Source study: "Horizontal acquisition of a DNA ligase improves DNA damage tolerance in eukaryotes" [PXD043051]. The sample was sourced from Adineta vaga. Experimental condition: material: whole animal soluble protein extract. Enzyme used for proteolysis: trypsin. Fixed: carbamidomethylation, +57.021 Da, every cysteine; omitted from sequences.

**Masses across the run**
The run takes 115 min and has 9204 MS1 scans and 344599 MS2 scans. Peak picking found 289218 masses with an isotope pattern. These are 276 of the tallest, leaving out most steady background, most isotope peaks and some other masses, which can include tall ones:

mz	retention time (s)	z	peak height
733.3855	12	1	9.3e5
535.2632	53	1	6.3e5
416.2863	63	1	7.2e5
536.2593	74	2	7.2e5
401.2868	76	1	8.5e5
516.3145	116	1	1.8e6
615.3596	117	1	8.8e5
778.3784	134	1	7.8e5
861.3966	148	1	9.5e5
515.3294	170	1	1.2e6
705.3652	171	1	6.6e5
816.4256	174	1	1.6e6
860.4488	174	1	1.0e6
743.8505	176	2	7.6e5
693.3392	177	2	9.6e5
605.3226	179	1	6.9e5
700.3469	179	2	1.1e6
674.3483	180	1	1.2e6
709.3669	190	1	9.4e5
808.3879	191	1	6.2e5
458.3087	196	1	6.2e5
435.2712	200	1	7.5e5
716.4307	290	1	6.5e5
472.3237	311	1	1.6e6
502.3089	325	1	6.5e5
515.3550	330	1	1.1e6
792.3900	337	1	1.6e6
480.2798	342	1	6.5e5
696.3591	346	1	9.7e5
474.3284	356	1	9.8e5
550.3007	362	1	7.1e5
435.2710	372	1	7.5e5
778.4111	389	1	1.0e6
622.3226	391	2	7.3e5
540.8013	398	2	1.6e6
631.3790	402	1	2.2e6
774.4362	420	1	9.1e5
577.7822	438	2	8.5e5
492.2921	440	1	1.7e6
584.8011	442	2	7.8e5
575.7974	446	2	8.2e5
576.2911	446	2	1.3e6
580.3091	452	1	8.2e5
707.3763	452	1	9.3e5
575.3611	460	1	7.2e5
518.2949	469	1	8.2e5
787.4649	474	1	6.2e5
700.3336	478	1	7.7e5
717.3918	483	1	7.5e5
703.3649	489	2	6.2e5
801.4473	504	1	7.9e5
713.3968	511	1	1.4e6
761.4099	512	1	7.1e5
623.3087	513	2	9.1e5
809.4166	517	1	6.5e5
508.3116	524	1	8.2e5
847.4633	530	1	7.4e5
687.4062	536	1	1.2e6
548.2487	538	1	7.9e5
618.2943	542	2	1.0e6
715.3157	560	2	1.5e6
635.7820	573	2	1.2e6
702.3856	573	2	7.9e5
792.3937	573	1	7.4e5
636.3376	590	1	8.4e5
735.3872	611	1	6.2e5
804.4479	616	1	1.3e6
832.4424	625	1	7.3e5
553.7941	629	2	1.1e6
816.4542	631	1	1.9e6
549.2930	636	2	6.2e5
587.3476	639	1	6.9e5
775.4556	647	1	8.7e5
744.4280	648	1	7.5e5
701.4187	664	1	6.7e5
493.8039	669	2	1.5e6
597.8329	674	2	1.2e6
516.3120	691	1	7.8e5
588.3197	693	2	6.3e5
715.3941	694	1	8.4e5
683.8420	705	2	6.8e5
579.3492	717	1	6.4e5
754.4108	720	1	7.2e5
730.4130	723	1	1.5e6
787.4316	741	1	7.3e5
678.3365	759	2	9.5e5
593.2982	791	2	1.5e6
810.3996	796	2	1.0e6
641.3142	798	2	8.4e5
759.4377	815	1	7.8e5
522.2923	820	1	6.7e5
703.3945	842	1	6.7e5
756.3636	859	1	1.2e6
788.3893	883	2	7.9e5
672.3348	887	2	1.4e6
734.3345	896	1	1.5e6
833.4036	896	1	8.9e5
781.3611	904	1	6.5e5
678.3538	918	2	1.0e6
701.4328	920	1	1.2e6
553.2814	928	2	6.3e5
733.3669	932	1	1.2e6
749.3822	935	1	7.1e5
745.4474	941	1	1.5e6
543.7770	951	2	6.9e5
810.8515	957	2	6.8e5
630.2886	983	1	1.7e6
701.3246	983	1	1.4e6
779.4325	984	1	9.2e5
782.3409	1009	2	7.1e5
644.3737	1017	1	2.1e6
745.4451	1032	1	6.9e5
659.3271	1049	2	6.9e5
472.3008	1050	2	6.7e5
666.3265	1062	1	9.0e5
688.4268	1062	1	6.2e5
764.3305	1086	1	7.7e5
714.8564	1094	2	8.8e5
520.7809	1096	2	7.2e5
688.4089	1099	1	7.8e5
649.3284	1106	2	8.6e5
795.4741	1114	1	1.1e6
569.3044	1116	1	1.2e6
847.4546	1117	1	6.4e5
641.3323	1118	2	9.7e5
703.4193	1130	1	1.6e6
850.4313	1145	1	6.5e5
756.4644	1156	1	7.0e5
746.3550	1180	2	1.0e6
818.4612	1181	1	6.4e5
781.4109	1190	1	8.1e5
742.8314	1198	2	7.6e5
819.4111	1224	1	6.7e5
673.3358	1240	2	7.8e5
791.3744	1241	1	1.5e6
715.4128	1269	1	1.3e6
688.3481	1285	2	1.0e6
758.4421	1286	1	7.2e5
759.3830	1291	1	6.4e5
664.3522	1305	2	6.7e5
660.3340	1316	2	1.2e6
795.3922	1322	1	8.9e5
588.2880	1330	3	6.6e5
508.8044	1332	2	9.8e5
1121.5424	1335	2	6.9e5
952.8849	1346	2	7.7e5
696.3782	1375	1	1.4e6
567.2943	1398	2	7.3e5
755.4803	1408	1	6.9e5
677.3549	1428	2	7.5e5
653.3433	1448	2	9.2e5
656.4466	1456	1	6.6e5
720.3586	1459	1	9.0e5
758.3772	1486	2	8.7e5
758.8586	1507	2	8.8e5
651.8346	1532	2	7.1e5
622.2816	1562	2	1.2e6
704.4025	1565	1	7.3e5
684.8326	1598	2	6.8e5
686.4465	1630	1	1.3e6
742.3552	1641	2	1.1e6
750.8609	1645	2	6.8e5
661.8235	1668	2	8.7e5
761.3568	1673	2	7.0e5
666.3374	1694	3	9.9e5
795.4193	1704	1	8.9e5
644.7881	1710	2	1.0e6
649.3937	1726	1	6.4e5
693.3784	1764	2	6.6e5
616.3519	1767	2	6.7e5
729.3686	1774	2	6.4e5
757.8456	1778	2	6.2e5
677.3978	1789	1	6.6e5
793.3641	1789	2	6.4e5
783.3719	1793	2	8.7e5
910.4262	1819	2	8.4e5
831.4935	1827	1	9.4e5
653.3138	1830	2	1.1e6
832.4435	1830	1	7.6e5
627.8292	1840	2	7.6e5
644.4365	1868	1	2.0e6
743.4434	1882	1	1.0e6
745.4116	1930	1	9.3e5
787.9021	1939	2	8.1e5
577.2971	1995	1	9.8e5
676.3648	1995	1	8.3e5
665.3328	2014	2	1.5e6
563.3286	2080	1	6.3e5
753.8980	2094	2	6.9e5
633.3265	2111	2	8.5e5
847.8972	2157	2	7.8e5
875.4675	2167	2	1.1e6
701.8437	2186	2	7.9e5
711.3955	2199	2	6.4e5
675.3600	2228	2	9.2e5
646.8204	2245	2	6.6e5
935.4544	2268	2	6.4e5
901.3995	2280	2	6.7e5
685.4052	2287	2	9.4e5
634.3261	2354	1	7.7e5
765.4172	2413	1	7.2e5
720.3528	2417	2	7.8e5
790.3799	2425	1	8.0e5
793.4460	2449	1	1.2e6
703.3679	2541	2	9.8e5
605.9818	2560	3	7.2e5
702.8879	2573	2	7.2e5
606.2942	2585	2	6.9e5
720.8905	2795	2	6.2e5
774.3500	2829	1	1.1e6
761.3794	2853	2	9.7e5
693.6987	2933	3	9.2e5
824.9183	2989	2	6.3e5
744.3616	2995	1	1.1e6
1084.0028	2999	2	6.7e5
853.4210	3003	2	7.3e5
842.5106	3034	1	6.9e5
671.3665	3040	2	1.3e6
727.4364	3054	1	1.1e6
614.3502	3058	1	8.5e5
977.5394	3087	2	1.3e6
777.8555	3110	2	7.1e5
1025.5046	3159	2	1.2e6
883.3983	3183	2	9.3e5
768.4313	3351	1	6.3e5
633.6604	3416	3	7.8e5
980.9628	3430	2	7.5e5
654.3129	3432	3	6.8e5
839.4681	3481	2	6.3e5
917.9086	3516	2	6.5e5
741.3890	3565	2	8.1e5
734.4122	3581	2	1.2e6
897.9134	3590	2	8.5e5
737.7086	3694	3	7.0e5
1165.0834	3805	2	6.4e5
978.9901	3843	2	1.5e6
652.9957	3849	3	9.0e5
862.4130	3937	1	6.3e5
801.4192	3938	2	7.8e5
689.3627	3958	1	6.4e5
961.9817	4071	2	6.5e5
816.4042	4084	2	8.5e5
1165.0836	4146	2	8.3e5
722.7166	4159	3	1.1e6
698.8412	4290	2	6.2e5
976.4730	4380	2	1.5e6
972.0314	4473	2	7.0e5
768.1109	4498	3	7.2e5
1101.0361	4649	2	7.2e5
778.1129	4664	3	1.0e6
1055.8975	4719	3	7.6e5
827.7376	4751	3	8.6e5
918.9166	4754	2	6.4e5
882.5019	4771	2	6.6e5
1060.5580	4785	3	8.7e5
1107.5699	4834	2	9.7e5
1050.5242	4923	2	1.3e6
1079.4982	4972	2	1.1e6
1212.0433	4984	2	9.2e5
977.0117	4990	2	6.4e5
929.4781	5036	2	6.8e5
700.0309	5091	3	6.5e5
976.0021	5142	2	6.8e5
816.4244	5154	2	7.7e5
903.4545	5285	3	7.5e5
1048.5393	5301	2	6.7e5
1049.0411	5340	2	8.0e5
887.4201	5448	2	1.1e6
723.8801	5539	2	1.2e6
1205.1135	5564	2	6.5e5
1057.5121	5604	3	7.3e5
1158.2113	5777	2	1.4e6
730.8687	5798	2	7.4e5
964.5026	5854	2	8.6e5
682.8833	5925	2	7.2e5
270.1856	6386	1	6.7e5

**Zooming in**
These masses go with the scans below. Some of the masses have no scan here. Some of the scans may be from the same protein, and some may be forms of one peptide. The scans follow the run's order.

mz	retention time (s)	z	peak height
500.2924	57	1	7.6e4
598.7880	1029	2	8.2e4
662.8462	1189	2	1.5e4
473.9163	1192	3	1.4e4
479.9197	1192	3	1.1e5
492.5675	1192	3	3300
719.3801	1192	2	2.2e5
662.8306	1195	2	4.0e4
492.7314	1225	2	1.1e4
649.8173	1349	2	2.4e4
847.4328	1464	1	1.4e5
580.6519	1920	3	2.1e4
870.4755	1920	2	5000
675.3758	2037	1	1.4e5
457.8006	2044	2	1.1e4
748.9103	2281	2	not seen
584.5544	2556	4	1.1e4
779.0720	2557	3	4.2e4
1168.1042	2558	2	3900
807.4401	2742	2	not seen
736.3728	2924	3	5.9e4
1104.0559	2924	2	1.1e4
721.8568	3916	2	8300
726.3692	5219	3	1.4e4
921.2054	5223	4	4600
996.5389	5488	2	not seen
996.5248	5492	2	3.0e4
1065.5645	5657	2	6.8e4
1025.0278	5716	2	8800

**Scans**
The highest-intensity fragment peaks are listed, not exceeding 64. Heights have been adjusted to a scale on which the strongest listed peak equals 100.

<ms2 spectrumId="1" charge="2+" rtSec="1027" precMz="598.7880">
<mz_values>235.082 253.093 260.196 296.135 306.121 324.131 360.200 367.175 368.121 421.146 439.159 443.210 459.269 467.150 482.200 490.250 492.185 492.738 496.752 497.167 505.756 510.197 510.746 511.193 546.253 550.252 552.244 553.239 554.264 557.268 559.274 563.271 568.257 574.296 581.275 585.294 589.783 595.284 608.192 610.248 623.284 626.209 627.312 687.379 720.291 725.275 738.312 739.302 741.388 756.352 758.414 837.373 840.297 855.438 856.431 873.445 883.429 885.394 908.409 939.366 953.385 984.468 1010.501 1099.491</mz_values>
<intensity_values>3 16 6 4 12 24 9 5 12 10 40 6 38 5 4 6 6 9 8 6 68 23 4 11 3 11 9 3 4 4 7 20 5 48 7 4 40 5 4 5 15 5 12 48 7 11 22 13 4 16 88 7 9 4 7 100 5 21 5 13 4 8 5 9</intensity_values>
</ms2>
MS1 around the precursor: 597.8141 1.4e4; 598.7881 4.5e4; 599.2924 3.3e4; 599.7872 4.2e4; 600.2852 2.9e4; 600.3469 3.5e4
Top hit: ADHDALDVANR
Reliability: 99%
Peaks accounted for: 873.445 = y8+; 758.414 = y7+; 505.756 = y9++; 574.296 = y5+; 687.379 = y6+; 589.783 = prec-H2O++; 439.159 = b4+; 459.269 = y4+; 324.131 = b3+; 510.197 = b5+; 738.312 = b7+; 563.271 = y10++; 253.093 = int DH; 623.284 = b6+; 368.121 = int DHD; 306.121 = b3-H2O+; 421.146 = b4-H2O+; 360.200 = y3+; 496.752 = y9-H2O++; 837.373 = b8+; 720.291 = b7-H2O+; 492.185 = b5-H2O+; 595.284 = a6+; 908.409 = b9+; 1010.501 = y9+; 296.135 = a3+; 741.388 = y7-NH3+; 554.264 = y10-H2O++; 557.268 = y5-NH3+; 482.200 = a5+; 855.438 = y8-H2O+
Another precursor seems to contribute: VDVEEHDDIK (2+, m/z 599.78): 260.196 = y2+; 490.250 = y4+; 627.312 = y5+; 756.352 = y6+; 885.394 = y7+; 939.366 = b8+; 984.468 = y8+; 1099.491 = y9+

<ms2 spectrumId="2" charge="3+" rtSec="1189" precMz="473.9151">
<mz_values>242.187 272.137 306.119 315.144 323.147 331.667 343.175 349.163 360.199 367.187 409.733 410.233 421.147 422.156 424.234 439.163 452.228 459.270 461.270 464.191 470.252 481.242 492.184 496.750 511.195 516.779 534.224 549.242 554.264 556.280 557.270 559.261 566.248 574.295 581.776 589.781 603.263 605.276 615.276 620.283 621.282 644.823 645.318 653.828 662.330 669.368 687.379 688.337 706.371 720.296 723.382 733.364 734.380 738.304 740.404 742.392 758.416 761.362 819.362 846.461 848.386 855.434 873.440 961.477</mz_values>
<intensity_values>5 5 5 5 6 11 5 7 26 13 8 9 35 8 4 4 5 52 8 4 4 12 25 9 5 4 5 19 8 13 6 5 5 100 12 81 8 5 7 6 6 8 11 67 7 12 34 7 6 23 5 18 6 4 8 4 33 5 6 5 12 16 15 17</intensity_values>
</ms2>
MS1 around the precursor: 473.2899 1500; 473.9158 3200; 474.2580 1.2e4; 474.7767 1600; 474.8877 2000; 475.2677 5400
Compared with scan 1, this peptide measures about 223.16 Da heavier. The peaks in common include that scan's y3+, y4+, y5+, y6+ and y7+. Shifted by that mass: that scan's b4+ to 662.330 (b6+ here), b5+ to 733.364 (b7+ here), b7+ to 961.477 (b9+ here).
Top hit: LKADHD(-h2o)ALDVANR
Reliability: 80%
Not ruled out: LKAD(-h2o)HDALDVANR (10%)
Localization is not certain.
Peaks accounted for (top candidate): 574.295 = y5+; 589.781 = y11++; 653.828 = y12++; 459.270 = y4+; 421.147 = int ADHD(-h2o); 687.379 = y6+; 758.416 = y7+; 360.199 = y3+; 733.364 = b7+; 961.477 = b9+; 855.434 = y8+; 367.187 = b7++; 556.280 = y5-H2O+; 669.368 = y6-H2O+; 481.242 = b9++; 645.318 = y12-NH3++; 331.667 = b6++; 496.750 = y9++; 644.823 = y12-H2O++; 554.264 = y10++; 740.404 = y7-H2O+; 662.330 = b6+; 557.270 = y5-NH3+; 452.228 = int KADH; 343.175 = y3-NH3+; 242.187 = b2+; 272.137 = y2-NH3+; 306.119 = int HD(-h2o)A

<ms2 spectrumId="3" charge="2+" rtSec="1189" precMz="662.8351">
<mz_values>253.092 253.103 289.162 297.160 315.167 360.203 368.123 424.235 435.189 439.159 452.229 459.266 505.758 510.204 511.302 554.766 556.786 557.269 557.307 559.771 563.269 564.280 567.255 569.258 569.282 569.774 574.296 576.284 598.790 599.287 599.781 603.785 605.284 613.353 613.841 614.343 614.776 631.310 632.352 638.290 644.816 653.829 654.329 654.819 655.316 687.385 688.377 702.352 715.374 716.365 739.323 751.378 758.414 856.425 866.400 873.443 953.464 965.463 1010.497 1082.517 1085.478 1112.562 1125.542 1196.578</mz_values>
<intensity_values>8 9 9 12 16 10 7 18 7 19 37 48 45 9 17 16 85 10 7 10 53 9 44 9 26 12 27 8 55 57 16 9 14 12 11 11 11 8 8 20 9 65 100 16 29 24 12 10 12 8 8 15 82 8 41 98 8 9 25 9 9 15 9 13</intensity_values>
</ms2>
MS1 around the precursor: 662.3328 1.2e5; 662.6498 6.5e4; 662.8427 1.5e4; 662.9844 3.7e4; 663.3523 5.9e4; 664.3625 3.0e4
Compared with scan 1, the neutral mass is about 128.09 Da heavier. Recurring here: scan 1's y4+, y5+, y6+, y7+, y8+, y9+, y9++ and y10++. Moved by the same mass: that scan's b3+ to 452.229 (b4+ here), b4+ to 567.255 (b5+ here), b5+ to 638.290 (b6+ here), b6+ to 751.378 (b7+ here), b7+ to 866.400 (b8+ here).
Top hit: KADHDALDVANR
Reliability: 99%
Peaks accounted for: 654.329 = prec-NH3++; 873.443 = y8+; 758.414 = y7+; 653.829 = prec-H2O++; 599.287 = y11++ iso1; 598.790 = y11++; 563.269 = y10++; 459.266 = y4+; 505.758 = y9++; 567.255 = b5+; 866.400 = b8+; 452.229 = b4+; 574.296 = y5+; 1010.497 = y9+; 687.385 = y6+; 638.290 = b6+; 439.159 = int ADHD; 424.235 = a4+; 315.167 = b3+; 751.378 = b7+; 1196.578 = y11+; 297.160 = b3-H2O+; 360.203 = y3+; 557.269 = y5-NH3+; 289.162 = y2+; 1125.542 = y10+; 965.463 = b9+; 253.092 = int DH; 856.425 = y8-NH3+; 368.123 = int DHD

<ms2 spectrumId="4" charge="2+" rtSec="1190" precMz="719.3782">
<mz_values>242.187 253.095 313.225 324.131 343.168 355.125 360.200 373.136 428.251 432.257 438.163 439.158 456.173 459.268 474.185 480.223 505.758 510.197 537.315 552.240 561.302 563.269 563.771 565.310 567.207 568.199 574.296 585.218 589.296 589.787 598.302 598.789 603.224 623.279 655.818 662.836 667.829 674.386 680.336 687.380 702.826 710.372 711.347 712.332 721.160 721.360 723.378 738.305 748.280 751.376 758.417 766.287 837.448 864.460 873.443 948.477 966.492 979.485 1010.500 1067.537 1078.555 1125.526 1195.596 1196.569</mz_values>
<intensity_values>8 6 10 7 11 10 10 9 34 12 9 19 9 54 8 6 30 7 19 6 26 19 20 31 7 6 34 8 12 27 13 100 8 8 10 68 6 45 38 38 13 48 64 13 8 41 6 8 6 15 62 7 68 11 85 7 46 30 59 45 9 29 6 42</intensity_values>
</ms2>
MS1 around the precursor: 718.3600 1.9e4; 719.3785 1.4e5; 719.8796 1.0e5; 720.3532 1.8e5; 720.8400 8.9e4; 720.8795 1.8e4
Against scan 3, this peptide measures about 113.09 Da heavier. Shared peaks include that scan's y7+, y8+, y9+, y9++, y10+, y10++, y11+ and y11++. Shifted by that mass: scan 3's b3+ to 428.251 (b4+ here), b4+ to 565.310 (b5+ here), b5+ to 680.336 (b6+ here), b6+ to 751.376 (b7+ here), b7+ to 864.460 (b8+ here).
Top hit: LKADHDALDVANR
Reliability: 99%
Peaks accounted for: 598.789 = y11++; 873.443 = y8+; 662.836 = y12++; 758.417 = y7+; 1010.500 = y9+; 459.268 = y4+; 710.372 = prec-H2O++; 1196.569 = y11+; 687.380 = y6+; 680.336 = b6+; 574.296 = y5+; 428.251 = b4+; 565.310 = b5+; 505.758 = y9++; 979.485 = b9+; 1125.526 = y10+; 589.787 = y11-H2O++; 563.771 = y10++ iso1; 537.315 = a5+; 439.158 = int ADHD; 563.269 = y10++; 751.376 = b7+; 864.460 = b8+; 360.200 = y3+; 313.225 = b3+; 1078.555 = b10+; 242.187 = b2+; 324.131 = int ADH; 723.378 = a7+; 253.095 = int DH
Another precursor seems to contribute: EDQTEYLEEKR (2+, m/z 720.34): 373.136 = b3+; 432.257 = y3+; 474.185 = b4+; 561.302 = y4+; 603.224 = b5+; 674.386 = y5+; 766.287 = b6+; 837.448 = y6+; 966.492 = y7+; 1067.537 = y8+; 1195.596 = y9+

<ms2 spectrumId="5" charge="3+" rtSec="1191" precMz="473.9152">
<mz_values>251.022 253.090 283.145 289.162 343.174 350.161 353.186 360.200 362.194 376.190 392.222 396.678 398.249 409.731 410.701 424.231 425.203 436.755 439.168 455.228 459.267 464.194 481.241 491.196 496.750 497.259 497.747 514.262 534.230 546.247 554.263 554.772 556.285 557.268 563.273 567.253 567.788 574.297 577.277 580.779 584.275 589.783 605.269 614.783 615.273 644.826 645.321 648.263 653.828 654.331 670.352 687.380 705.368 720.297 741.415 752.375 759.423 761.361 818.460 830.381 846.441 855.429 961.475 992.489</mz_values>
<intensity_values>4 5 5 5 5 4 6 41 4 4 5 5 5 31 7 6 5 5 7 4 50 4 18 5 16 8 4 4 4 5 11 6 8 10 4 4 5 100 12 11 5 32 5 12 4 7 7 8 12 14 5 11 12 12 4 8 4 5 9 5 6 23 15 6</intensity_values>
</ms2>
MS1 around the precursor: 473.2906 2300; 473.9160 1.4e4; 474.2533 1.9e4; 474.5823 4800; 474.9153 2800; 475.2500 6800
Against scan 4, the neutral mass is about 18.02 Da lighter. Shared peaks include that scan's y3+, y4+, y5+ and y6+. Shifted by that mass, divided by the ion's charge: scan 4's b8+ to 846.441, b9+ to 961.475, y8+ to 855.429, y9+ to 992.489, y9++ to 496.750.
Top hit: LKADHD(-h2o)ALDVANR
Reliability: 85%
Peaks accounted for: 574.297 = y5+; 459.267 = y4+; 360.200 = y3+; 589.783 = y11++; 855.429 = y8+; 481.241 = b9++; 496.750 = y9++; 961.475 = b9+; 654.331 = y12++ iso1; 653.828 = y12++; 580.779 = y11-H2O++; 554.263 = y10++; 687.380 = y6+; 557.268 = y5-NH3+; 556.285 = y5-H2O+; 645.321 = y12-NH3++; 644.826 = y12-H2O++; 992.489 = y9+; 846.441 = b8+; 289.162 = y2+; 343.174 = y3-NH3+; 670.352 = y6-NH3+

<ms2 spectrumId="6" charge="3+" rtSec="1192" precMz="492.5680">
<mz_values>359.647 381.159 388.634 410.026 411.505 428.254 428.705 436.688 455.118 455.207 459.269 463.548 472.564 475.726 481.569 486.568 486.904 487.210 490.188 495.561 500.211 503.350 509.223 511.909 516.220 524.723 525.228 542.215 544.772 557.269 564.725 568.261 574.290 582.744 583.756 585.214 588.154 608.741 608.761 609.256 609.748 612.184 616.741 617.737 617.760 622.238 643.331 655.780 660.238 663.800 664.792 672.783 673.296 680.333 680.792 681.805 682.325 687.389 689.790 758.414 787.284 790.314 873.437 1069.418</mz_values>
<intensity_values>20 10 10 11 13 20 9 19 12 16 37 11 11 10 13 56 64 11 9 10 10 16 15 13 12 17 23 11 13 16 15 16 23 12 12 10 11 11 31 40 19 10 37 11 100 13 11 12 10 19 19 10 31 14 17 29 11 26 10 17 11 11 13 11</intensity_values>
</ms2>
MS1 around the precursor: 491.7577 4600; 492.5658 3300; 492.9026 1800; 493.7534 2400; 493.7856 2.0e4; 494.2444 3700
Compared with scan 4, the neutral mass is about 37.94 Da heavier. The peaks in common include that scan's b4+, y4+, y5+, y6+ and y7+. Shifted by that mass, divided by the ion's charge: that scan's y9++ to 524.723, y11++ to 617.760, y12++ to 681.805.
Top hit: LKADHDALDVANR + a calcium ion in place of two protons (+37.947 Da) (site open)
Reliability: 90%
Peaks accounted for: 617.760 = y11++; 486.904 = prec-H2O+++ iso1; 486.568 = prec-H2O+++; 609.256 = y11-NH3++; 459.269 = y4+; 673.296 = y12-NH3++; 608.761 = y11-H2O++; 681.805 = y12++; 687.389 = y6+; 574.290 = y5+; 525.228 = y9++ iso1; 428.254 = b4+; 359.647 = b6++; 524.723 = y9++; 758.414 = y7+; 557.269 = y5-NH3+; 509.223 = b9++; 516.220 = y9-NH3++; 500.211 = b9-H2O++

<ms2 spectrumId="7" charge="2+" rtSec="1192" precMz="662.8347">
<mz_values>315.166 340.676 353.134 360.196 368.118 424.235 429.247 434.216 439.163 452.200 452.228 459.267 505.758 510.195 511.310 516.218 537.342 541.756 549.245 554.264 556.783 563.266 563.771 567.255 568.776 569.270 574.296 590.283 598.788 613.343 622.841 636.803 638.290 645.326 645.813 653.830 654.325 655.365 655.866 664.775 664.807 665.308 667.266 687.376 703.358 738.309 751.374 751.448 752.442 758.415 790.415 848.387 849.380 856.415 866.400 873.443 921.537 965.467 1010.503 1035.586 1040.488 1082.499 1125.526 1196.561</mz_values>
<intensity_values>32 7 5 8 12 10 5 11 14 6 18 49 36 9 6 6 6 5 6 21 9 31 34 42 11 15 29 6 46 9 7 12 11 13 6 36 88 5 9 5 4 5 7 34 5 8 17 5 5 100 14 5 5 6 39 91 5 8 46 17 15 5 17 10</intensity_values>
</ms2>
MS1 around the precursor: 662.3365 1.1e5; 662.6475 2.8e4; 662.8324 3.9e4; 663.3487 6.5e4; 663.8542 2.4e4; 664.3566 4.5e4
Same precursor as scan 3 and at about the same time. Recurring here: that scan's y7+, y8+, y9+, y9++, y10+, y10++, y11+ and y11++.
Top hit: KADHDALDVANR
Reliability: 99%
Peaks accounted for: 758.415 = y7+; 873.443 = y8+; 654.325 = prec-NH3++; 459.267 = y4+; 598.788 = y11++; 1010.503 = y9+; 567.255 = b5+; 866.400 = b8+; 653.830 = prec-H2O++; 505.758 = y9++; 687.376 = y6+; 563.771 = y10++ iso1; 315.166 = b3+; 563.266 = y10++; 574.296 = y5+; 554.264 = y10-H2O++; 452.228 = b4+; 1125.526 = y10+; 751.374 = b7+; 368.118 = int DHD; 638.290 = b6+; 434.216 = b4-H2O+; 1196.561 = y11+; 965.467 = b9+; 360.196 = y3+; 549.245 = b5-H2O+; 856.415 = y8-NH3+; 849.380 = b8-NH3+; 848.387 = b8-H2O+

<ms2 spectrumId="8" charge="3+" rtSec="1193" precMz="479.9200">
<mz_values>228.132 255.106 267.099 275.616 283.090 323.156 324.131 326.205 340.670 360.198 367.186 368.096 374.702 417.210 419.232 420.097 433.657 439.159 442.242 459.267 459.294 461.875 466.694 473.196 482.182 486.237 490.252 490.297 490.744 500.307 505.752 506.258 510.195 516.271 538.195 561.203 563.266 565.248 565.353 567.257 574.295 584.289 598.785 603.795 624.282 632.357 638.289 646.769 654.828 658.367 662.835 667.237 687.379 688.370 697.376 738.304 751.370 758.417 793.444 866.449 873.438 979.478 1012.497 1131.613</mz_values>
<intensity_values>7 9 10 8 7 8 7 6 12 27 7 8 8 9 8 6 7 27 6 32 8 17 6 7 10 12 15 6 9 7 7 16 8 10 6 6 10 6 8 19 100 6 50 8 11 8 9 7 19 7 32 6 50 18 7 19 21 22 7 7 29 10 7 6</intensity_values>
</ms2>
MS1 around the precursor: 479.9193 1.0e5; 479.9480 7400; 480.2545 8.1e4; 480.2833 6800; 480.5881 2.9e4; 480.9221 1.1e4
The same neutral mass as scan 4, in a different charge state and at about the same time. Recurring here: scan 4's y5+, y6+, y7+, y8+, y9++, y10++, y11++ and y12++.
Top hit: LKADHDALDVANR
Reliability: 99%
Peaks accounted for: 574.295 = y5+; 598.785 = y11++; 687.379 = y6+; 459.267 = y4+; 662.835 = y12++; 873.438 = y8+; 439.159 = int ADHD; 360.198 = y3+; 758.417 = y7+; 751.370 = b7+; 490.252 = b9++; 340.670 = b6++; 563.266 = y10++; 979.478 = b9+; 367.186 = b7-H2O++; 324.131 = int ADH; 505.752 = y9++; 442.242 = y4-NH3+

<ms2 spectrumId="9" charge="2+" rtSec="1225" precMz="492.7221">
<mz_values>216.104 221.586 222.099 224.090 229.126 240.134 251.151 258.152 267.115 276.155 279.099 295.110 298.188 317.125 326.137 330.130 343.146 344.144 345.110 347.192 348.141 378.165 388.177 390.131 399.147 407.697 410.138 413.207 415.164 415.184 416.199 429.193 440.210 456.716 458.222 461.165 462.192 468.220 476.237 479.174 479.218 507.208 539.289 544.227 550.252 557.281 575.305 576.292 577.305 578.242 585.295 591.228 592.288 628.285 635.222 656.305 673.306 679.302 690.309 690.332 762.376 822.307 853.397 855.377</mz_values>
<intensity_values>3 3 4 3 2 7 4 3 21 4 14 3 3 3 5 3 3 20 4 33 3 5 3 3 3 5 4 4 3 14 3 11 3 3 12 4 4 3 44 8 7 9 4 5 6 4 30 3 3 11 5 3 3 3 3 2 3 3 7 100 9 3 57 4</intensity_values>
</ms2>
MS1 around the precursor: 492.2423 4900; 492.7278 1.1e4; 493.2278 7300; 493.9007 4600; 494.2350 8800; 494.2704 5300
Top hit: MYDVEAEK
Reliability: 99%
Peaks accounted for: 690.332 = y6+; 853.397 = y7+; 476.237 = y4+; 347.192 = y3+; 575.305 = y5+; 267.115 = a2+; 344.144 = int DVE; 415.184 = int DVEA; 279.099 = int YD; 458.222 = y4-H2O+; 507.208 = int YDVE; 326.137 = int DVE-H2O; 378.165 = int YDV; 276.155 = y2+; 410.138 = b3+; 330.130 = int EAE; 295.110 = b2+; 673.306 = y6-NH3+

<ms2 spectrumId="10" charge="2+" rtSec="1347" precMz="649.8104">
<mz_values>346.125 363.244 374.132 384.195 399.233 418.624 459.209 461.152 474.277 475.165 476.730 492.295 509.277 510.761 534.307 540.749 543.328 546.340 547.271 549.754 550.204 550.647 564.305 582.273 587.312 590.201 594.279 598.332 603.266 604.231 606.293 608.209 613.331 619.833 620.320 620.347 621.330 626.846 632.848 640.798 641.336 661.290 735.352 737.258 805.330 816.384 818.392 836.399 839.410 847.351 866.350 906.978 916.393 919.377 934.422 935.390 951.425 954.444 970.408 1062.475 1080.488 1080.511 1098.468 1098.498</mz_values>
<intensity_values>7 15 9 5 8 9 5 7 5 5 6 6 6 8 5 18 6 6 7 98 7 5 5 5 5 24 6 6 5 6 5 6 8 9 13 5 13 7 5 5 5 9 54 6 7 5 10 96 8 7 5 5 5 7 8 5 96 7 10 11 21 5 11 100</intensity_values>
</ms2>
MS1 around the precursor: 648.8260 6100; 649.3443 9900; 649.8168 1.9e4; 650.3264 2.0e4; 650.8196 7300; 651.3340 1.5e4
Top hit: SIFDTDEEKSK
Reliability: 99%
Peaks accounted for: 1098.498 = y9+; 549.754 = y9++; 951.425 = y8+; 836.399 = y7+; 735.352 = y6+; 1080.488 = y9-H2O+; 540.749 = y9-H2O++; 620.320 = y5+; 818.392 = y7-H2O+; 461.152 = int DTDE; 346.125 = int TDE; 640.798 = prec-H2O++; 606.293 = y10++; 475.165 = int TDEE

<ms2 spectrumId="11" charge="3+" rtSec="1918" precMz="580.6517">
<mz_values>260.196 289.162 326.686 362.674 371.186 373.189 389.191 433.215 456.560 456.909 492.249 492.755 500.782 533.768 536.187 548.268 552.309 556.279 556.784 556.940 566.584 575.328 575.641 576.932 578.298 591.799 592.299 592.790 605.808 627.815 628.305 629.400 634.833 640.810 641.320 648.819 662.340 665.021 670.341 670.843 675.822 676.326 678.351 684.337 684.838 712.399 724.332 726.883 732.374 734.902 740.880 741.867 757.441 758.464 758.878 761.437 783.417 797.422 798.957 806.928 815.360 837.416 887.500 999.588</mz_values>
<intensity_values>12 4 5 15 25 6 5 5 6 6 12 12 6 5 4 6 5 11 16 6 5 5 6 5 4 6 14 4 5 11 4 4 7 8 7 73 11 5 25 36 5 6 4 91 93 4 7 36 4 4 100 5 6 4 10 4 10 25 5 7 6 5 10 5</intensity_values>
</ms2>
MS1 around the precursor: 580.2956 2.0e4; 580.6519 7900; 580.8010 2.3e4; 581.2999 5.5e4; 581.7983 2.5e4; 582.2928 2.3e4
Top hit: SRRPEDLEQANALIK
Reliability: 99%
Peaks accounted for: 740.880 = b13++; 684.838 = b12++ iso1; 684.337 = b12++; 648.819 = b11++; 797.422 = b14++; 371.186 = b6++; 556.784 = b9++ iso1; 362.674 = b6-NH3++; 260.196 = y2+; 492.249 = b8++; 662.340 = y12-NH3++; 556.279 = b9++; 724.332 = b6-NH3+; 676.326 = b12-NH3++ iso1; 591.799 = b10++; 675.822 = b12-NH3++; 999.588 = y9+; 837.416 = b7-NH3+; 629.400 = y6+

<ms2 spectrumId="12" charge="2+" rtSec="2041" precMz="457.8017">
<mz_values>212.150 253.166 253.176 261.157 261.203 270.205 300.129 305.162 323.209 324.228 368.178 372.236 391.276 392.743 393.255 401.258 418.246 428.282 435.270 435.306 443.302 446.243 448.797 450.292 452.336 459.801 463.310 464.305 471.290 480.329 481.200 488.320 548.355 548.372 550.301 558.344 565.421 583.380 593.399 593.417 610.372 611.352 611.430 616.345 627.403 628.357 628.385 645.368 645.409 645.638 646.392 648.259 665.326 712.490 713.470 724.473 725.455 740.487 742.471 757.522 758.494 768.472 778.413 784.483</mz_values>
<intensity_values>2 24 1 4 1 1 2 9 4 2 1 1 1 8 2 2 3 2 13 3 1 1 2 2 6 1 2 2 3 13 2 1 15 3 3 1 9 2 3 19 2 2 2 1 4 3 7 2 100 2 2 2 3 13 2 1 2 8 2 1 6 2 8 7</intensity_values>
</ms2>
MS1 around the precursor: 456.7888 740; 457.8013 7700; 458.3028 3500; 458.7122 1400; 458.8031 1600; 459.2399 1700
Top hit: LRPILFR
Reliability: 95%
Peaks accounted for: 645.409 = y5+; 253.166 = b2-NH3+; 593.417 = b5+; 548.355 = y4+; 712.490 = a6+; 435.270 = y3+; 480.329 = b4+; 565.421 = a5+; 305.162 = y2-NH3+; 392.743 = y6-NH3++; 740.487 = b6+; 628.385 = y5-NH3+; 784.483 = y6-NH3+; 452.336 = a4+; 323.209 = y5++; 418.246 = y3-NH3+; 401.258 = y6++; 448.797 = prec-H2O++; 324.228 = int PIL

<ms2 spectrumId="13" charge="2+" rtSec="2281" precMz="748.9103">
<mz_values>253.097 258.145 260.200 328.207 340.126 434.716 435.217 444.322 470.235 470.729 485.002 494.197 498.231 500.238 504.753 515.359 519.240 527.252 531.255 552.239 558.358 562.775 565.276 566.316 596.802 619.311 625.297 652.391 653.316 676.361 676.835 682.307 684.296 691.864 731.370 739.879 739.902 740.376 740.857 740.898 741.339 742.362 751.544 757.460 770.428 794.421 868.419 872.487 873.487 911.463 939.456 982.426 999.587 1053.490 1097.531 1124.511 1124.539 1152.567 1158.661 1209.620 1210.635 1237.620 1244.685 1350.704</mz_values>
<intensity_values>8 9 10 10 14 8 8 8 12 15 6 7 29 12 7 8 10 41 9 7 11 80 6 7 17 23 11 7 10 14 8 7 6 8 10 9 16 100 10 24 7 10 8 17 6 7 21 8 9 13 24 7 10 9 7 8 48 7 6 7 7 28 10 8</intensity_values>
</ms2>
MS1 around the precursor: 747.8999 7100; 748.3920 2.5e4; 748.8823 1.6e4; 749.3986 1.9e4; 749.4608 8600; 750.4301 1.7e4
Against scan 11, the neutral mass is about 243.13 Da lighter. Shared peaks include scan 11's y2+ and y9+. Moved by the same mass, divided by the ion's charge: scan 11's b9++ to 434.716 (b7++ here), b10++ to 470.235 (b8++ here), b11++ to 527.252 (b9++ here), b12++ to 562.775 (b10++ here), b13++ to 619.311 (b11++ here).
Top hit: RPEDLEQANALIK
Reliability: 99%
Peaks accounted for: 562.775 = b10++; 1124.539 = b10+; 527.252 = b9++; 498.231 = b4+; 1237.620 = b11+; 939.456 = b8+; 619.311 = b11++; 868.419 = b7+; 757.460 = y7+; 739.902 = prec-H2O++; 911.463 = a8+; 470.235 = b8++; 558.358 = y5+; 260.200 = y2+; 999.587 = y9+; 1053.490 = b9+; 444.322 = y4+; 435.217 = b7++ iso1; 1350.704 = b12+; 434.716 = b7++; 1209.620 = a11+

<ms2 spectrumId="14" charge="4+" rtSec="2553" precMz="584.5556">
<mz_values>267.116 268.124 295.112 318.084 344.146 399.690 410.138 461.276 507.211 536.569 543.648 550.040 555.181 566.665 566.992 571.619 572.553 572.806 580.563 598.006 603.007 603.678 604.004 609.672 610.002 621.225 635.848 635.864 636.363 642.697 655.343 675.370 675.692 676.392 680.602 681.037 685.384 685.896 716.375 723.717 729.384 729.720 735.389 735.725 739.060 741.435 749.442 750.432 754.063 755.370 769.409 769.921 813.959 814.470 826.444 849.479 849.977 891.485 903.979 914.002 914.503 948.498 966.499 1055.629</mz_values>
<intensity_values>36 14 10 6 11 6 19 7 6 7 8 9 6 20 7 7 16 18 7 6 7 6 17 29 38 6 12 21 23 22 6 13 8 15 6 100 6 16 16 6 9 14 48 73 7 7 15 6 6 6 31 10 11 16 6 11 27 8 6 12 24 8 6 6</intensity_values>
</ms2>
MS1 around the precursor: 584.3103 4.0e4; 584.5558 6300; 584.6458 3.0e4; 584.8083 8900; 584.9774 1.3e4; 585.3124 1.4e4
Top hit: MYDVEAEKVNTLIRPDGEKK
Reliability: 99%
Peaks accounted for: 681.037 = y18+++; 735.725 = y19+++ iso1; 735.389 = y19+++; 610.002 = y16+++ iso1; 267.116 = a2+; 609.672 = y16+++; 914.503 = y16++ iso1; 636.363 = y11++ iso1; 642.697 = y17+++; 635.864 = y11++; 566.665 = y15+++; 410.138 = b3+; 676.392 = y12-H2O++; 749.442 = y13++; 914.002 = y16++; 813.959 = y14++; 344.146 = int DVE; 849.479 = y15++; 295.112 = b2+; 461.276 = y4+; 1055.629 = y9+; 655.343 = y6-H2O+; 685.384 = y12++; 507.211 = int YDVE; 966.499 = b17++

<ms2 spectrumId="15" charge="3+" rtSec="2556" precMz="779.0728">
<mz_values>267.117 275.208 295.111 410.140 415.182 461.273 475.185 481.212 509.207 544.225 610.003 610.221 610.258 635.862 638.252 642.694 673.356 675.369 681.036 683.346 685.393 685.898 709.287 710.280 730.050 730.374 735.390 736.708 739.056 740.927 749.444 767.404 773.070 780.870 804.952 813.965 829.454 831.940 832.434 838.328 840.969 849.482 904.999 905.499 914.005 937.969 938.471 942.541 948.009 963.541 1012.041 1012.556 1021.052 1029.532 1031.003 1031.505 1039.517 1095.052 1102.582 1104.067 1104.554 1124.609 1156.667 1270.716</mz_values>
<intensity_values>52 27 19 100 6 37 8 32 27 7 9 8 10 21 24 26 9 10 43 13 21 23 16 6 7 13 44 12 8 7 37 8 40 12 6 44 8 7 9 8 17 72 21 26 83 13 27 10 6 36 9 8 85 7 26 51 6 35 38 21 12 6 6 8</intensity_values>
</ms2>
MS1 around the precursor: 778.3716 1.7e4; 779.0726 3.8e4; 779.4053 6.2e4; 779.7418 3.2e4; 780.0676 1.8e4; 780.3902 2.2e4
Same neutral mass as scan 14, in a different charge state and at about the same time. Recurring here: that scan's y12++, y13++, y14++, y15++, y16++, y17+++, y18+++ and y19+++.
Top hit: MYDVEAEKVNTLIRPDGEKK
Reliability: 99%
Peaks accounted for: 410.140 = b3+; 1021.052 = y18++; 914.005 = y16++; 849.482 = y15++; 267.117 = a2+; 1031.505 = b18++ iso1; 735.390 = y19+++; 813.965 = y14++; 681.036 = y18+++; 773.070 = prec-H2O+++; 1102.582 = y19++; 749.444 = y13++; 461.273 = y4+; 963.541 = y17++; 1095.052 = b19++; 481.212 = a4+; 275.208 = y2+; 509.207 = b4+; 938.471 = b16++ iso1; 905.499 = y16-NH3++; 642.694 = y17+++; 1031.003 = b18++; 638.252 = b5+; 685.898 = y12++ iso1; 904.999 = y16-H2O++; 635.862 = y11++; 685.393 = y12++; 295.111 = b2+; 840.969 = y15-NH3++; 709.287 = b6+; 937.969 = b16++; 610.258 = a5+; 942.541 = y8+; 1012.041 = y18-H2O++; 673.356 = y6+; 832.434 = b14++ iso1; 838.328 = b7+; 829.454 = y7+; 1270.716 = y11+; 831.940 = b14++; 740.927 = y13-NH3++; 804.952 = y14-H2O++; 1156.667 = y10+; 415.182 = int DVEA

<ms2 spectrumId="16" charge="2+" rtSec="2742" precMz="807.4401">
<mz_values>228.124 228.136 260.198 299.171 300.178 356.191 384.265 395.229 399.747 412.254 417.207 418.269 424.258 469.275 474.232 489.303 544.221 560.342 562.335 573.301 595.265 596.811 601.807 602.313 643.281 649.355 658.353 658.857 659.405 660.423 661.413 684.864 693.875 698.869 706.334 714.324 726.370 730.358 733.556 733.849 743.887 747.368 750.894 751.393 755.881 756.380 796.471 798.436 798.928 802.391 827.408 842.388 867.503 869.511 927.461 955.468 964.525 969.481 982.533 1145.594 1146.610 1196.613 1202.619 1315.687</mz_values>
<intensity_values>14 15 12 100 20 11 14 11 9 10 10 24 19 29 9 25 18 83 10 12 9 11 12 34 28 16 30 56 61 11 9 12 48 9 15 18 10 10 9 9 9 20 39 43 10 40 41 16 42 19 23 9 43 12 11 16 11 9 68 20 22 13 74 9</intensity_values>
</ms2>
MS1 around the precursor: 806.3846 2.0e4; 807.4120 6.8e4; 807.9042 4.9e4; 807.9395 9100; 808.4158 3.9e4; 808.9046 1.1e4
Top hit: LNALGYDAHVAAGTLK
Reliability: 99%
Peaks accounted for: 299.171 = b3+; 560.342 = y6+; 1202.619 = y12+; 982.533 = y10+; 659.405 = y7+; 693.875 = y14++; 867.503 = y9+; 751.393 = y15++ iso1; 798.928 = prec-NH3++; 796.471 = y8+; 750.894 = y15++; 658.353 = y13++; 469.275 = b5+; 489.303 = y5+; 418.269 = y4+; 747.368 = b7+; 1145.594 = y11+; 798.436 = prec-H2O++; 649.355 = y13-H2O++; 955.468 = b9+; 228.136 = b2+; 1196.613 = b12+; 684.864 = y14-H2O++; 573.301 = y11++; 260.198 = y2+; 601.807 = y12++; 964.525 = y10-H2O+; 395.229 = b4-NH3+; 356.191 = int NALG; 412.254 = b4+; 1315.687 = y13+

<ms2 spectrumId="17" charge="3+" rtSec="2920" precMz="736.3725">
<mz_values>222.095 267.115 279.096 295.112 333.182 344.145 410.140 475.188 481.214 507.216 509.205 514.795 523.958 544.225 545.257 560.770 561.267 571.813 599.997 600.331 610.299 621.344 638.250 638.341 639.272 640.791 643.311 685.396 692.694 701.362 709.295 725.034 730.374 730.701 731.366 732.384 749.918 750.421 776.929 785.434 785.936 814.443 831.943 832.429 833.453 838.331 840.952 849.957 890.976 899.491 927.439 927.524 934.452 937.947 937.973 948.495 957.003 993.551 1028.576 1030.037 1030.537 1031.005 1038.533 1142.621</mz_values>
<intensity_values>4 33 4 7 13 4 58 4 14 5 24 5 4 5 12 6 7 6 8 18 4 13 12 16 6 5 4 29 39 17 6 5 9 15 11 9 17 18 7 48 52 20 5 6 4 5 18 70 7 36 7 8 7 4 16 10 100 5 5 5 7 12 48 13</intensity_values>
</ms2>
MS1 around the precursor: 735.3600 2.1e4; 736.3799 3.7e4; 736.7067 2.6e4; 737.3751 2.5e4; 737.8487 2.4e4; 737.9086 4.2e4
Relative to scan 14, the neutral mass is about 128.10 Da lighter. The peaks in common include that scan's b2+ and b3+. Moved by the same mass, divided by the ion's charge: that scan's y4+ to 333.182 (y3+ here), y9+ to 927.524 (y8+ here), y11++ to 571.813 (y10++ here), y12++ to 621.344 (y11++ here), y13++ to 685.396 (y12++ here).
Top hit: MYDVEAEKVNTLIRPDGEK
Reliability: 99%
Peaks accounted for: 957.003 = y17++; 849.957 = y15++; 410.140 = b3+; 785.936 = y14++ iso1; 785.434 = y14++; 1038.533 = y18++; 692.694 = y18+++; 899.491 = y16++; 267.115 = a2+; 685.396 = y12++; 509.205 = b4+; 814.443 = y7+; 840.952 = y15-H2O++; 750.421 = y13++ iso1; 701.362 = y6+; 749.918 = y13++; 638.341 = y17+++; 937.973 = b16++; 730.701 = prec-NH3+++; 481.214 = a4+; 621.344 = y11++; 1142.621 = y10+; 333.182 = y3+; 638.250 = b5+; 545.257 = y5+; 1031.005 = b18++; 948.495 = y17-NH3++; 730.374 = prec-H2O+++; 599.997 = y16+++; 927.524 = y8+; 295.112 = b2+; 890.976 = y16-NH3++; 776.929 = y14-NH3++; 571.813 = y10++; 709.295 = b6+; 640.791 = b11++; 838.331 = b7+; 1028.576 = y9+; 514.795 = y9++; 344.145 = int DVE; 279.096 = int YD

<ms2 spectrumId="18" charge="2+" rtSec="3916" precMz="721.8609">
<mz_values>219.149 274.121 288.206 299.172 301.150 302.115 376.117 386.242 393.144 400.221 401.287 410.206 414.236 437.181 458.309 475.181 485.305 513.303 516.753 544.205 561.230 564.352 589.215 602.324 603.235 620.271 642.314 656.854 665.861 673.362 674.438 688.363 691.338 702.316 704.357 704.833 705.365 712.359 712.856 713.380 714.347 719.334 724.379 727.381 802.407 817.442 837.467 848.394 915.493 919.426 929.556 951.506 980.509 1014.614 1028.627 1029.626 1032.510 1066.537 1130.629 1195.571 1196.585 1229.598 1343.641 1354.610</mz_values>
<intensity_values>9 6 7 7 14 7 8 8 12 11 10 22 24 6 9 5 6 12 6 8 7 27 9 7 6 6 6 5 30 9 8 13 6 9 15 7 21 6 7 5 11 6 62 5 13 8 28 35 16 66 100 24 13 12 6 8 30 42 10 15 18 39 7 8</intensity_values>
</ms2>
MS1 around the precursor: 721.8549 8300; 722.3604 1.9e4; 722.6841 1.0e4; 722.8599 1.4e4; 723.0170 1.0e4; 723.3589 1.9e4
Top hit: VNYDNLCYLIR
Reliability: 99%
Peaks accounted for: 724.379 = y5+; 1066.537 = y8+; 1229.598 = y9+; 837.467 = y6+; 564.352 = y4+; 951.506 = y7+; 401.287 = y3+; 702.316 = b6-NH3+; 712.856 = prec-H2O++; 1343.641 = y10+; 288.206 = y2+; 691.338 = a6+; 719.334 = b6+; 475.181 = b4-NH3+
Another precursor seems to contribute: LTQAVPGQLFIVR (2+, m/z 721.43): 414.236 = b4+; 513.303 = b5+; 929.556 = y8+; 1028.627 = y9+

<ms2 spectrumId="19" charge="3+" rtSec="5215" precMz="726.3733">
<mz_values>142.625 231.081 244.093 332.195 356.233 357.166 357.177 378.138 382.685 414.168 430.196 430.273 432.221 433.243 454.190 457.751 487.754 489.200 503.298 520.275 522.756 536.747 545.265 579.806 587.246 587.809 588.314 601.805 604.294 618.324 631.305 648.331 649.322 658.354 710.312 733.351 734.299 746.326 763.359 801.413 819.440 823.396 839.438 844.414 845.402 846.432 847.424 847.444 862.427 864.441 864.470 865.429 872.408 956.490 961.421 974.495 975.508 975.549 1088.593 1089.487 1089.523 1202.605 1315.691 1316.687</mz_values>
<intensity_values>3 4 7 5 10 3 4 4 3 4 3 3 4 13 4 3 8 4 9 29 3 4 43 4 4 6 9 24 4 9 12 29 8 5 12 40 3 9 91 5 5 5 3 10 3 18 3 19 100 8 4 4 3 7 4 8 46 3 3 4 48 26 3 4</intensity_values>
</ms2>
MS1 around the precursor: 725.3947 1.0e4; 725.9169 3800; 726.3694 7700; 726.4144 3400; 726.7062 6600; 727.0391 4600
Top hit: KGGLFDDLQDLLVDQSTGQK
Reliability: 99%
Peaks accounted for: 862.427 = y8+; 763.359 = y7+; 1089.523 = b10+; 975.508 = y9+; 545.265 = b10++; 733.351 = b7+; 648.331 = y6+; 520.275 = y5+; 1202.605 = b11+; 601.805 = b11++; 846.432 = b8+; 433.243 = y4+; 631.305 = y6-NH3+; 356.233 = b4+; 844.414 = y8-H2O+; 618.324 = b6+; 746.326 = y7-NH3+; 503.298 = b5+; 487.754 = b9++; 974.495 = b9+; 956.490 = b9-H2O+; 244.093 = int QD; 658.354 = b12++; 332.195 = y3+; 536.747 = b10-NH3++; 357.177 = int DLQ; 1316.687 = b12+ iso1; 1088.593 = y10+; 430.196 = int VDQS; 845.402 = y8-NH3+; 1315.691 = b12+

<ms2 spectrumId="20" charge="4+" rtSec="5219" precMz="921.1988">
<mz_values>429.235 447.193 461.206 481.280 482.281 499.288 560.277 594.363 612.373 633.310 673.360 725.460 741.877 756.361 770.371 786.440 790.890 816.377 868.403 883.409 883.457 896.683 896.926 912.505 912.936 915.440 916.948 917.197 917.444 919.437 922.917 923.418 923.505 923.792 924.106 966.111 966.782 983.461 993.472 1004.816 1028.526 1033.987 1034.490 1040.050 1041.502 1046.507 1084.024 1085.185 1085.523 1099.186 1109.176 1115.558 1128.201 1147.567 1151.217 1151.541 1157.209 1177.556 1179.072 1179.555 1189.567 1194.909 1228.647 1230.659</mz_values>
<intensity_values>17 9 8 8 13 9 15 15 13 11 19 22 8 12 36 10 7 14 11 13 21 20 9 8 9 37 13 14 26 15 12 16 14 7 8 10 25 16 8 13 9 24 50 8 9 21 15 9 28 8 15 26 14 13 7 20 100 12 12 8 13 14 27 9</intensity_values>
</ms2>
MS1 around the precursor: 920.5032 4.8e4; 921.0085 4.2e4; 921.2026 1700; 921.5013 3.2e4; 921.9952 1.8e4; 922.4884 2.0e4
Top hit: none found

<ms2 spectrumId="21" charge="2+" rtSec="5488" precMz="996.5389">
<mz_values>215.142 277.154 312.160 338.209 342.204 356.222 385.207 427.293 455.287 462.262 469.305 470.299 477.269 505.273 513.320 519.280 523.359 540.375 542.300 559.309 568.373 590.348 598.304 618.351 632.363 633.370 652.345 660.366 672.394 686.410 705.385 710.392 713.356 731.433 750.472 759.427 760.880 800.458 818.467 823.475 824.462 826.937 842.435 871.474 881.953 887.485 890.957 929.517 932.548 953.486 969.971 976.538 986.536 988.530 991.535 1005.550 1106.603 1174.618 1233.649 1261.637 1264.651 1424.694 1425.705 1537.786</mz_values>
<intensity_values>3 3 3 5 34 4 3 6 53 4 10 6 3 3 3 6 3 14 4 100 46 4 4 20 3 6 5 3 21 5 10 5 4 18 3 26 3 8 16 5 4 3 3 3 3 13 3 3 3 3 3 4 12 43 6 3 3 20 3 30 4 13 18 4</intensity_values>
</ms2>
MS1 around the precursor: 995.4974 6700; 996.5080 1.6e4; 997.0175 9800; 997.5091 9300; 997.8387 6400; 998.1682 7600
Top hit: VIELLYSWTQSIPSEVK
Reliability: 99%
Peaks accounted for: 559.309 = y5+; 455.287 = b4+; 568.373 = b5+; 988.530 = y9+; 342.204 = b3+; 1261.637 = y11+; 759.427 = y7+; 672.394 = y6+; 1174.618 = y10+; 731.433 = b6+; 1425.705 = y12+ iso1; 818.467 = b7+; 540.375 = a5+; 1424.694 = y12+; 887.485 = y8+; 986.536 = b8-H2O+; 469.305 = int IELL; 800.458 = b7-H2O+; 519.280 = int ELLY; 427.293 = a4+; 338.209 = int IEL-H2O; 1537.786 = y13+; 462.262 = y4+; 356.222 = int IEL; 277.154 = int LY; 1233.649 = b10+; 881.953 = y15-NH3++; 760.880 = y13-NH3++; 477.269 = int LLYS; 385.207 = int SIPS

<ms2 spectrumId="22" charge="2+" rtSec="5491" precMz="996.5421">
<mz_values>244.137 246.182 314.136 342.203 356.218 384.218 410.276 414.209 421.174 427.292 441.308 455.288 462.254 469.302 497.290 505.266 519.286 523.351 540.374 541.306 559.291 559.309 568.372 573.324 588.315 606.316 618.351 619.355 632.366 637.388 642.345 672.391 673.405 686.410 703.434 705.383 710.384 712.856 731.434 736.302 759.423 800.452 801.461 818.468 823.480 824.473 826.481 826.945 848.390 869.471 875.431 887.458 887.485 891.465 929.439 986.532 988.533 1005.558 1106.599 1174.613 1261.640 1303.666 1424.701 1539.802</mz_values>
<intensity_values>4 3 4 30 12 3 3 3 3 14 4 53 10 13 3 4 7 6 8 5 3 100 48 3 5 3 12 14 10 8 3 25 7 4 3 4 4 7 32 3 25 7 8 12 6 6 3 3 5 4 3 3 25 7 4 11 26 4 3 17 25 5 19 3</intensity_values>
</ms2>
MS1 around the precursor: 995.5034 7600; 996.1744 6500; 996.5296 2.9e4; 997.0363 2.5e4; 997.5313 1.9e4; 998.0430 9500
The same precursor as scan 21 and at about the same time. Shared peaks include that scan's y5+, y6+, y7+, y8+, y9+, y10+, y11+ and y12+.
Top hit: VIELLYSWTQSIPSEVK
Reliability: 99%
Peaks accounted for: 559.309 = y5+; 455.288 = b4+; 568.372 = b5+; 731.434 = b6+; 342.203 = b3+; 988.533 = y9+; 759.423 = y7+; 1261.640 = y11+; 672.391 = y6+; 887.485 = y8+; 1424.701 = y12+; 1174.613 = y10+; 427.292 = a4+; 469.302 = int IELL; 356.218 = int IEL; 818.468 = b7+; 986.532 = b8-H2O+; 462.254 = y4+; 540.374 = a5+; 800.452 = b7-H2O+; 519.286 = int ELLY; 712.856 = y12++; 1303.666 = b11-NH3+; 869.471 = y8-H2O+; 314.136 = int PSE; 246.182 = y2+

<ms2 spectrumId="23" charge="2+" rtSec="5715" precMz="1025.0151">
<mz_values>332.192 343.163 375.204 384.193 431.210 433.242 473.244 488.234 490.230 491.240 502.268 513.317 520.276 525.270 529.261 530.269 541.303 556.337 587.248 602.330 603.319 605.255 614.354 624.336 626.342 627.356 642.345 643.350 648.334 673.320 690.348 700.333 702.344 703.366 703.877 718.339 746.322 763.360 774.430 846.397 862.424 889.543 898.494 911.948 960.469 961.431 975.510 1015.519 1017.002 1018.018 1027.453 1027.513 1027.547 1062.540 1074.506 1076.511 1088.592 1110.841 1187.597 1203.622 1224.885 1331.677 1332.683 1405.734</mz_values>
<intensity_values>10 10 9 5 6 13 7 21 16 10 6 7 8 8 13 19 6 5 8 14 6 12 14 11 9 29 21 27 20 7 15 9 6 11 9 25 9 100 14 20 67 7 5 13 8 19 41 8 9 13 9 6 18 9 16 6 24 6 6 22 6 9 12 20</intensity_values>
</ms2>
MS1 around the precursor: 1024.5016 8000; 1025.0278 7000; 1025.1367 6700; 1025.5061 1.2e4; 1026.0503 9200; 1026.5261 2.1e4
Relative to scan 19, the neutral mass is about 128.08 Da lighter. Recurring here: that scan's y3+, y4+, y5+, y6+, y7+, y8+, y9+ and y10+. Moved by the same mass: that scan's b6+ to 490.230 (b5+ here), b7+ to 605.255 (b6+ here), b8+ to 718.339 (b7+ here), b9+ to 846.397 (b8+ here), b10+ to 961.431 (b9+ here).
Top hit: GGLFDDLQDLLVDQSTGQK
Reliability: 99%
Peaks accounted for: 763.360 = y7+; 862.424 = y8+; 975.510 = y9+; 718.339 = b7+; 1088.592 = y10+; 1203.622 = y11+; 648.334 = y6+; 846.397 = b8+; 961.431 = b9+; 490.230 = b5+; 1074.506 = b10+; 690.348 = a7+; 433.242 = y4+; 605.255 = b6+; 1332.683 = y12+ iso1; 332.192 = y3+; 343.163 = int VDQ; 700.333 = b7-H2O+; 375.204 = b4+; 746.322 = y7-NH3+; 1331.677 = y12+; 520.276 = y5+; 587.248 = b6-H2O+; 502.268 = y5-H2O+; 1187.597 = b11+

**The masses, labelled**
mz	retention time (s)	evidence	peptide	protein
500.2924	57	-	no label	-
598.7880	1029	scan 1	ADHDALDVANR	Large ribosomal subunit protein uL23 N-terminal domain-containing protein (A0A815LFB0)
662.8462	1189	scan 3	KADHDALDVANR	Large ribosomal subunit protein uL23 N-terminal domain-containing protein (A0A815LFB0)
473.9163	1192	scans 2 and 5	LKADHD(-h2o)ALDVANR	Large ribosomal subunit protein uL23 N-terminal domain-containing protein (A0A815LFB0)
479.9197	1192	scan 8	LKADHDALDVANR	Large ribosomal subunit protein uL23 N-terminal domain-containing protein (A0A815LFB0)
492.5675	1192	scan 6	LKADHDALDVANR with a calcium ion in place of two protons (+37.947 Da) (unlocalised)	Large ribosomal subunit protein uL23 N-terminal domain-containing protein (A0A815LFB0)
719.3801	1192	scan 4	LKADHDALDVANR	Large ribosomal subunit protein uL23 N-terminal domain-containing protein (A0A815LFB0)
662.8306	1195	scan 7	KADHDALDVANR	Large ribosomal subunit protein uL23 N-terminal domain-containing protein (A0A815LFB0)
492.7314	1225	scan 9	MYDVEAEK	Large ribosomal subunit protein uL23 N-terminal domain-containing protein (A0A815LFB0)
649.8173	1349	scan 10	SIFDTDEEKSK	a variant or close relative of Uncharacterized protein (A0A815SAH9)
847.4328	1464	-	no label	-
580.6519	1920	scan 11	SRRPEDLEQANALIK	Uncharacterized protein (A0A815SAH9)
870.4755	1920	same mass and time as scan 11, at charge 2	SRRPEDLEQANALIK	Uncharacterized protein (A0A815SAH9)
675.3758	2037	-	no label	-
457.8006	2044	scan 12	LRPILFR	Uncharacterized protein (A0A815SAH9)
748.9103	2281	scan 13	RPEDLEQANALIK	Uncharacterized protein (A0A815SAH9)
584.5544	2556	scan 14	MYDVEAEKVNTLIRPDGEKK	Large ribosomal subunit protein uL23 N-terminal domain-containing protein (A0A815LFB0)
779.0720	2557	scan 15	MYDVEAEKVNTLIRPDGEKK	Large ribosomal subunit protein uL23 N-terminal domain-containing protein (A0A815LFB0)
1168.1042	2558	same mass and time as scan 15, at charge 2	MYDVEAEKVNTLIRPDGEKK	Large ribosomal subunit protein uL23 N-terminal domain-containing protein (A0A815LFB0)
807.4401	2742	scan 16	LNALGYDAHVAAGTLK	Uncharacterized protein (A0A815SAH9)
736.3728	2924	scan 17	MYDVEAEKVNTLIRPDGEK	Large ribosomal subunit protein uL23 N-terminal domain-containing protein (A0A815LFB0)
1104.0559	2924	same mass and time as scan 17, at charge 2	MYDVEAEKVNTLIRPDGEK	Large ribosomal subunit protein uL23 N-terminal domain-containing protein (A0A815LFB0)
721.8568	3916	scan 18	VNYDNLCYLIR	Uncharacterized protein (A0A815SAH9)
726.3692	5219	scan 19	KGGLFDDLQDLLVDQSTGQK	Uncharacterized protein (A0A815SAH9)
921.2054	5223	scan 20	no label	-
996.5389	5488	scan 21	VIELLYSWTQSIPSEVK	Uncharacterized protein (A0A815SAH9)
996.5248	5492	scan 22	VIELLYSWTQSIPSEVK	Uncharacterized protein (A0A815SAH9)
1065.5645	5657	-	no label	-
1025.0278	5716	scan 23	GGLFDDLQDLLVDQSTGQK	Uncharacterized protein (A0A815SAH9)

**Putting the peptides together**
- Scans 1, 2, 3, 4, 5, 6, 7, 8, 9, 14, 15 and 17: 6 peptides of Large ribosomal subunit protein uL23 N-terminal domain-containing protein (EDS130_LOCUS36385, A0A815LFB0, Adineta ricciae). These scans cover residues 172-191 and 196-208 of its 212 residues.
- Scans 10, 11, 12, 13, 16, 18, 19, 21, 22 and 23: 9 peptides of Uncharacterized protein (XAT740_LOCUS38996, A0A815SAH9, Adineta ricciae) or of its close relatives.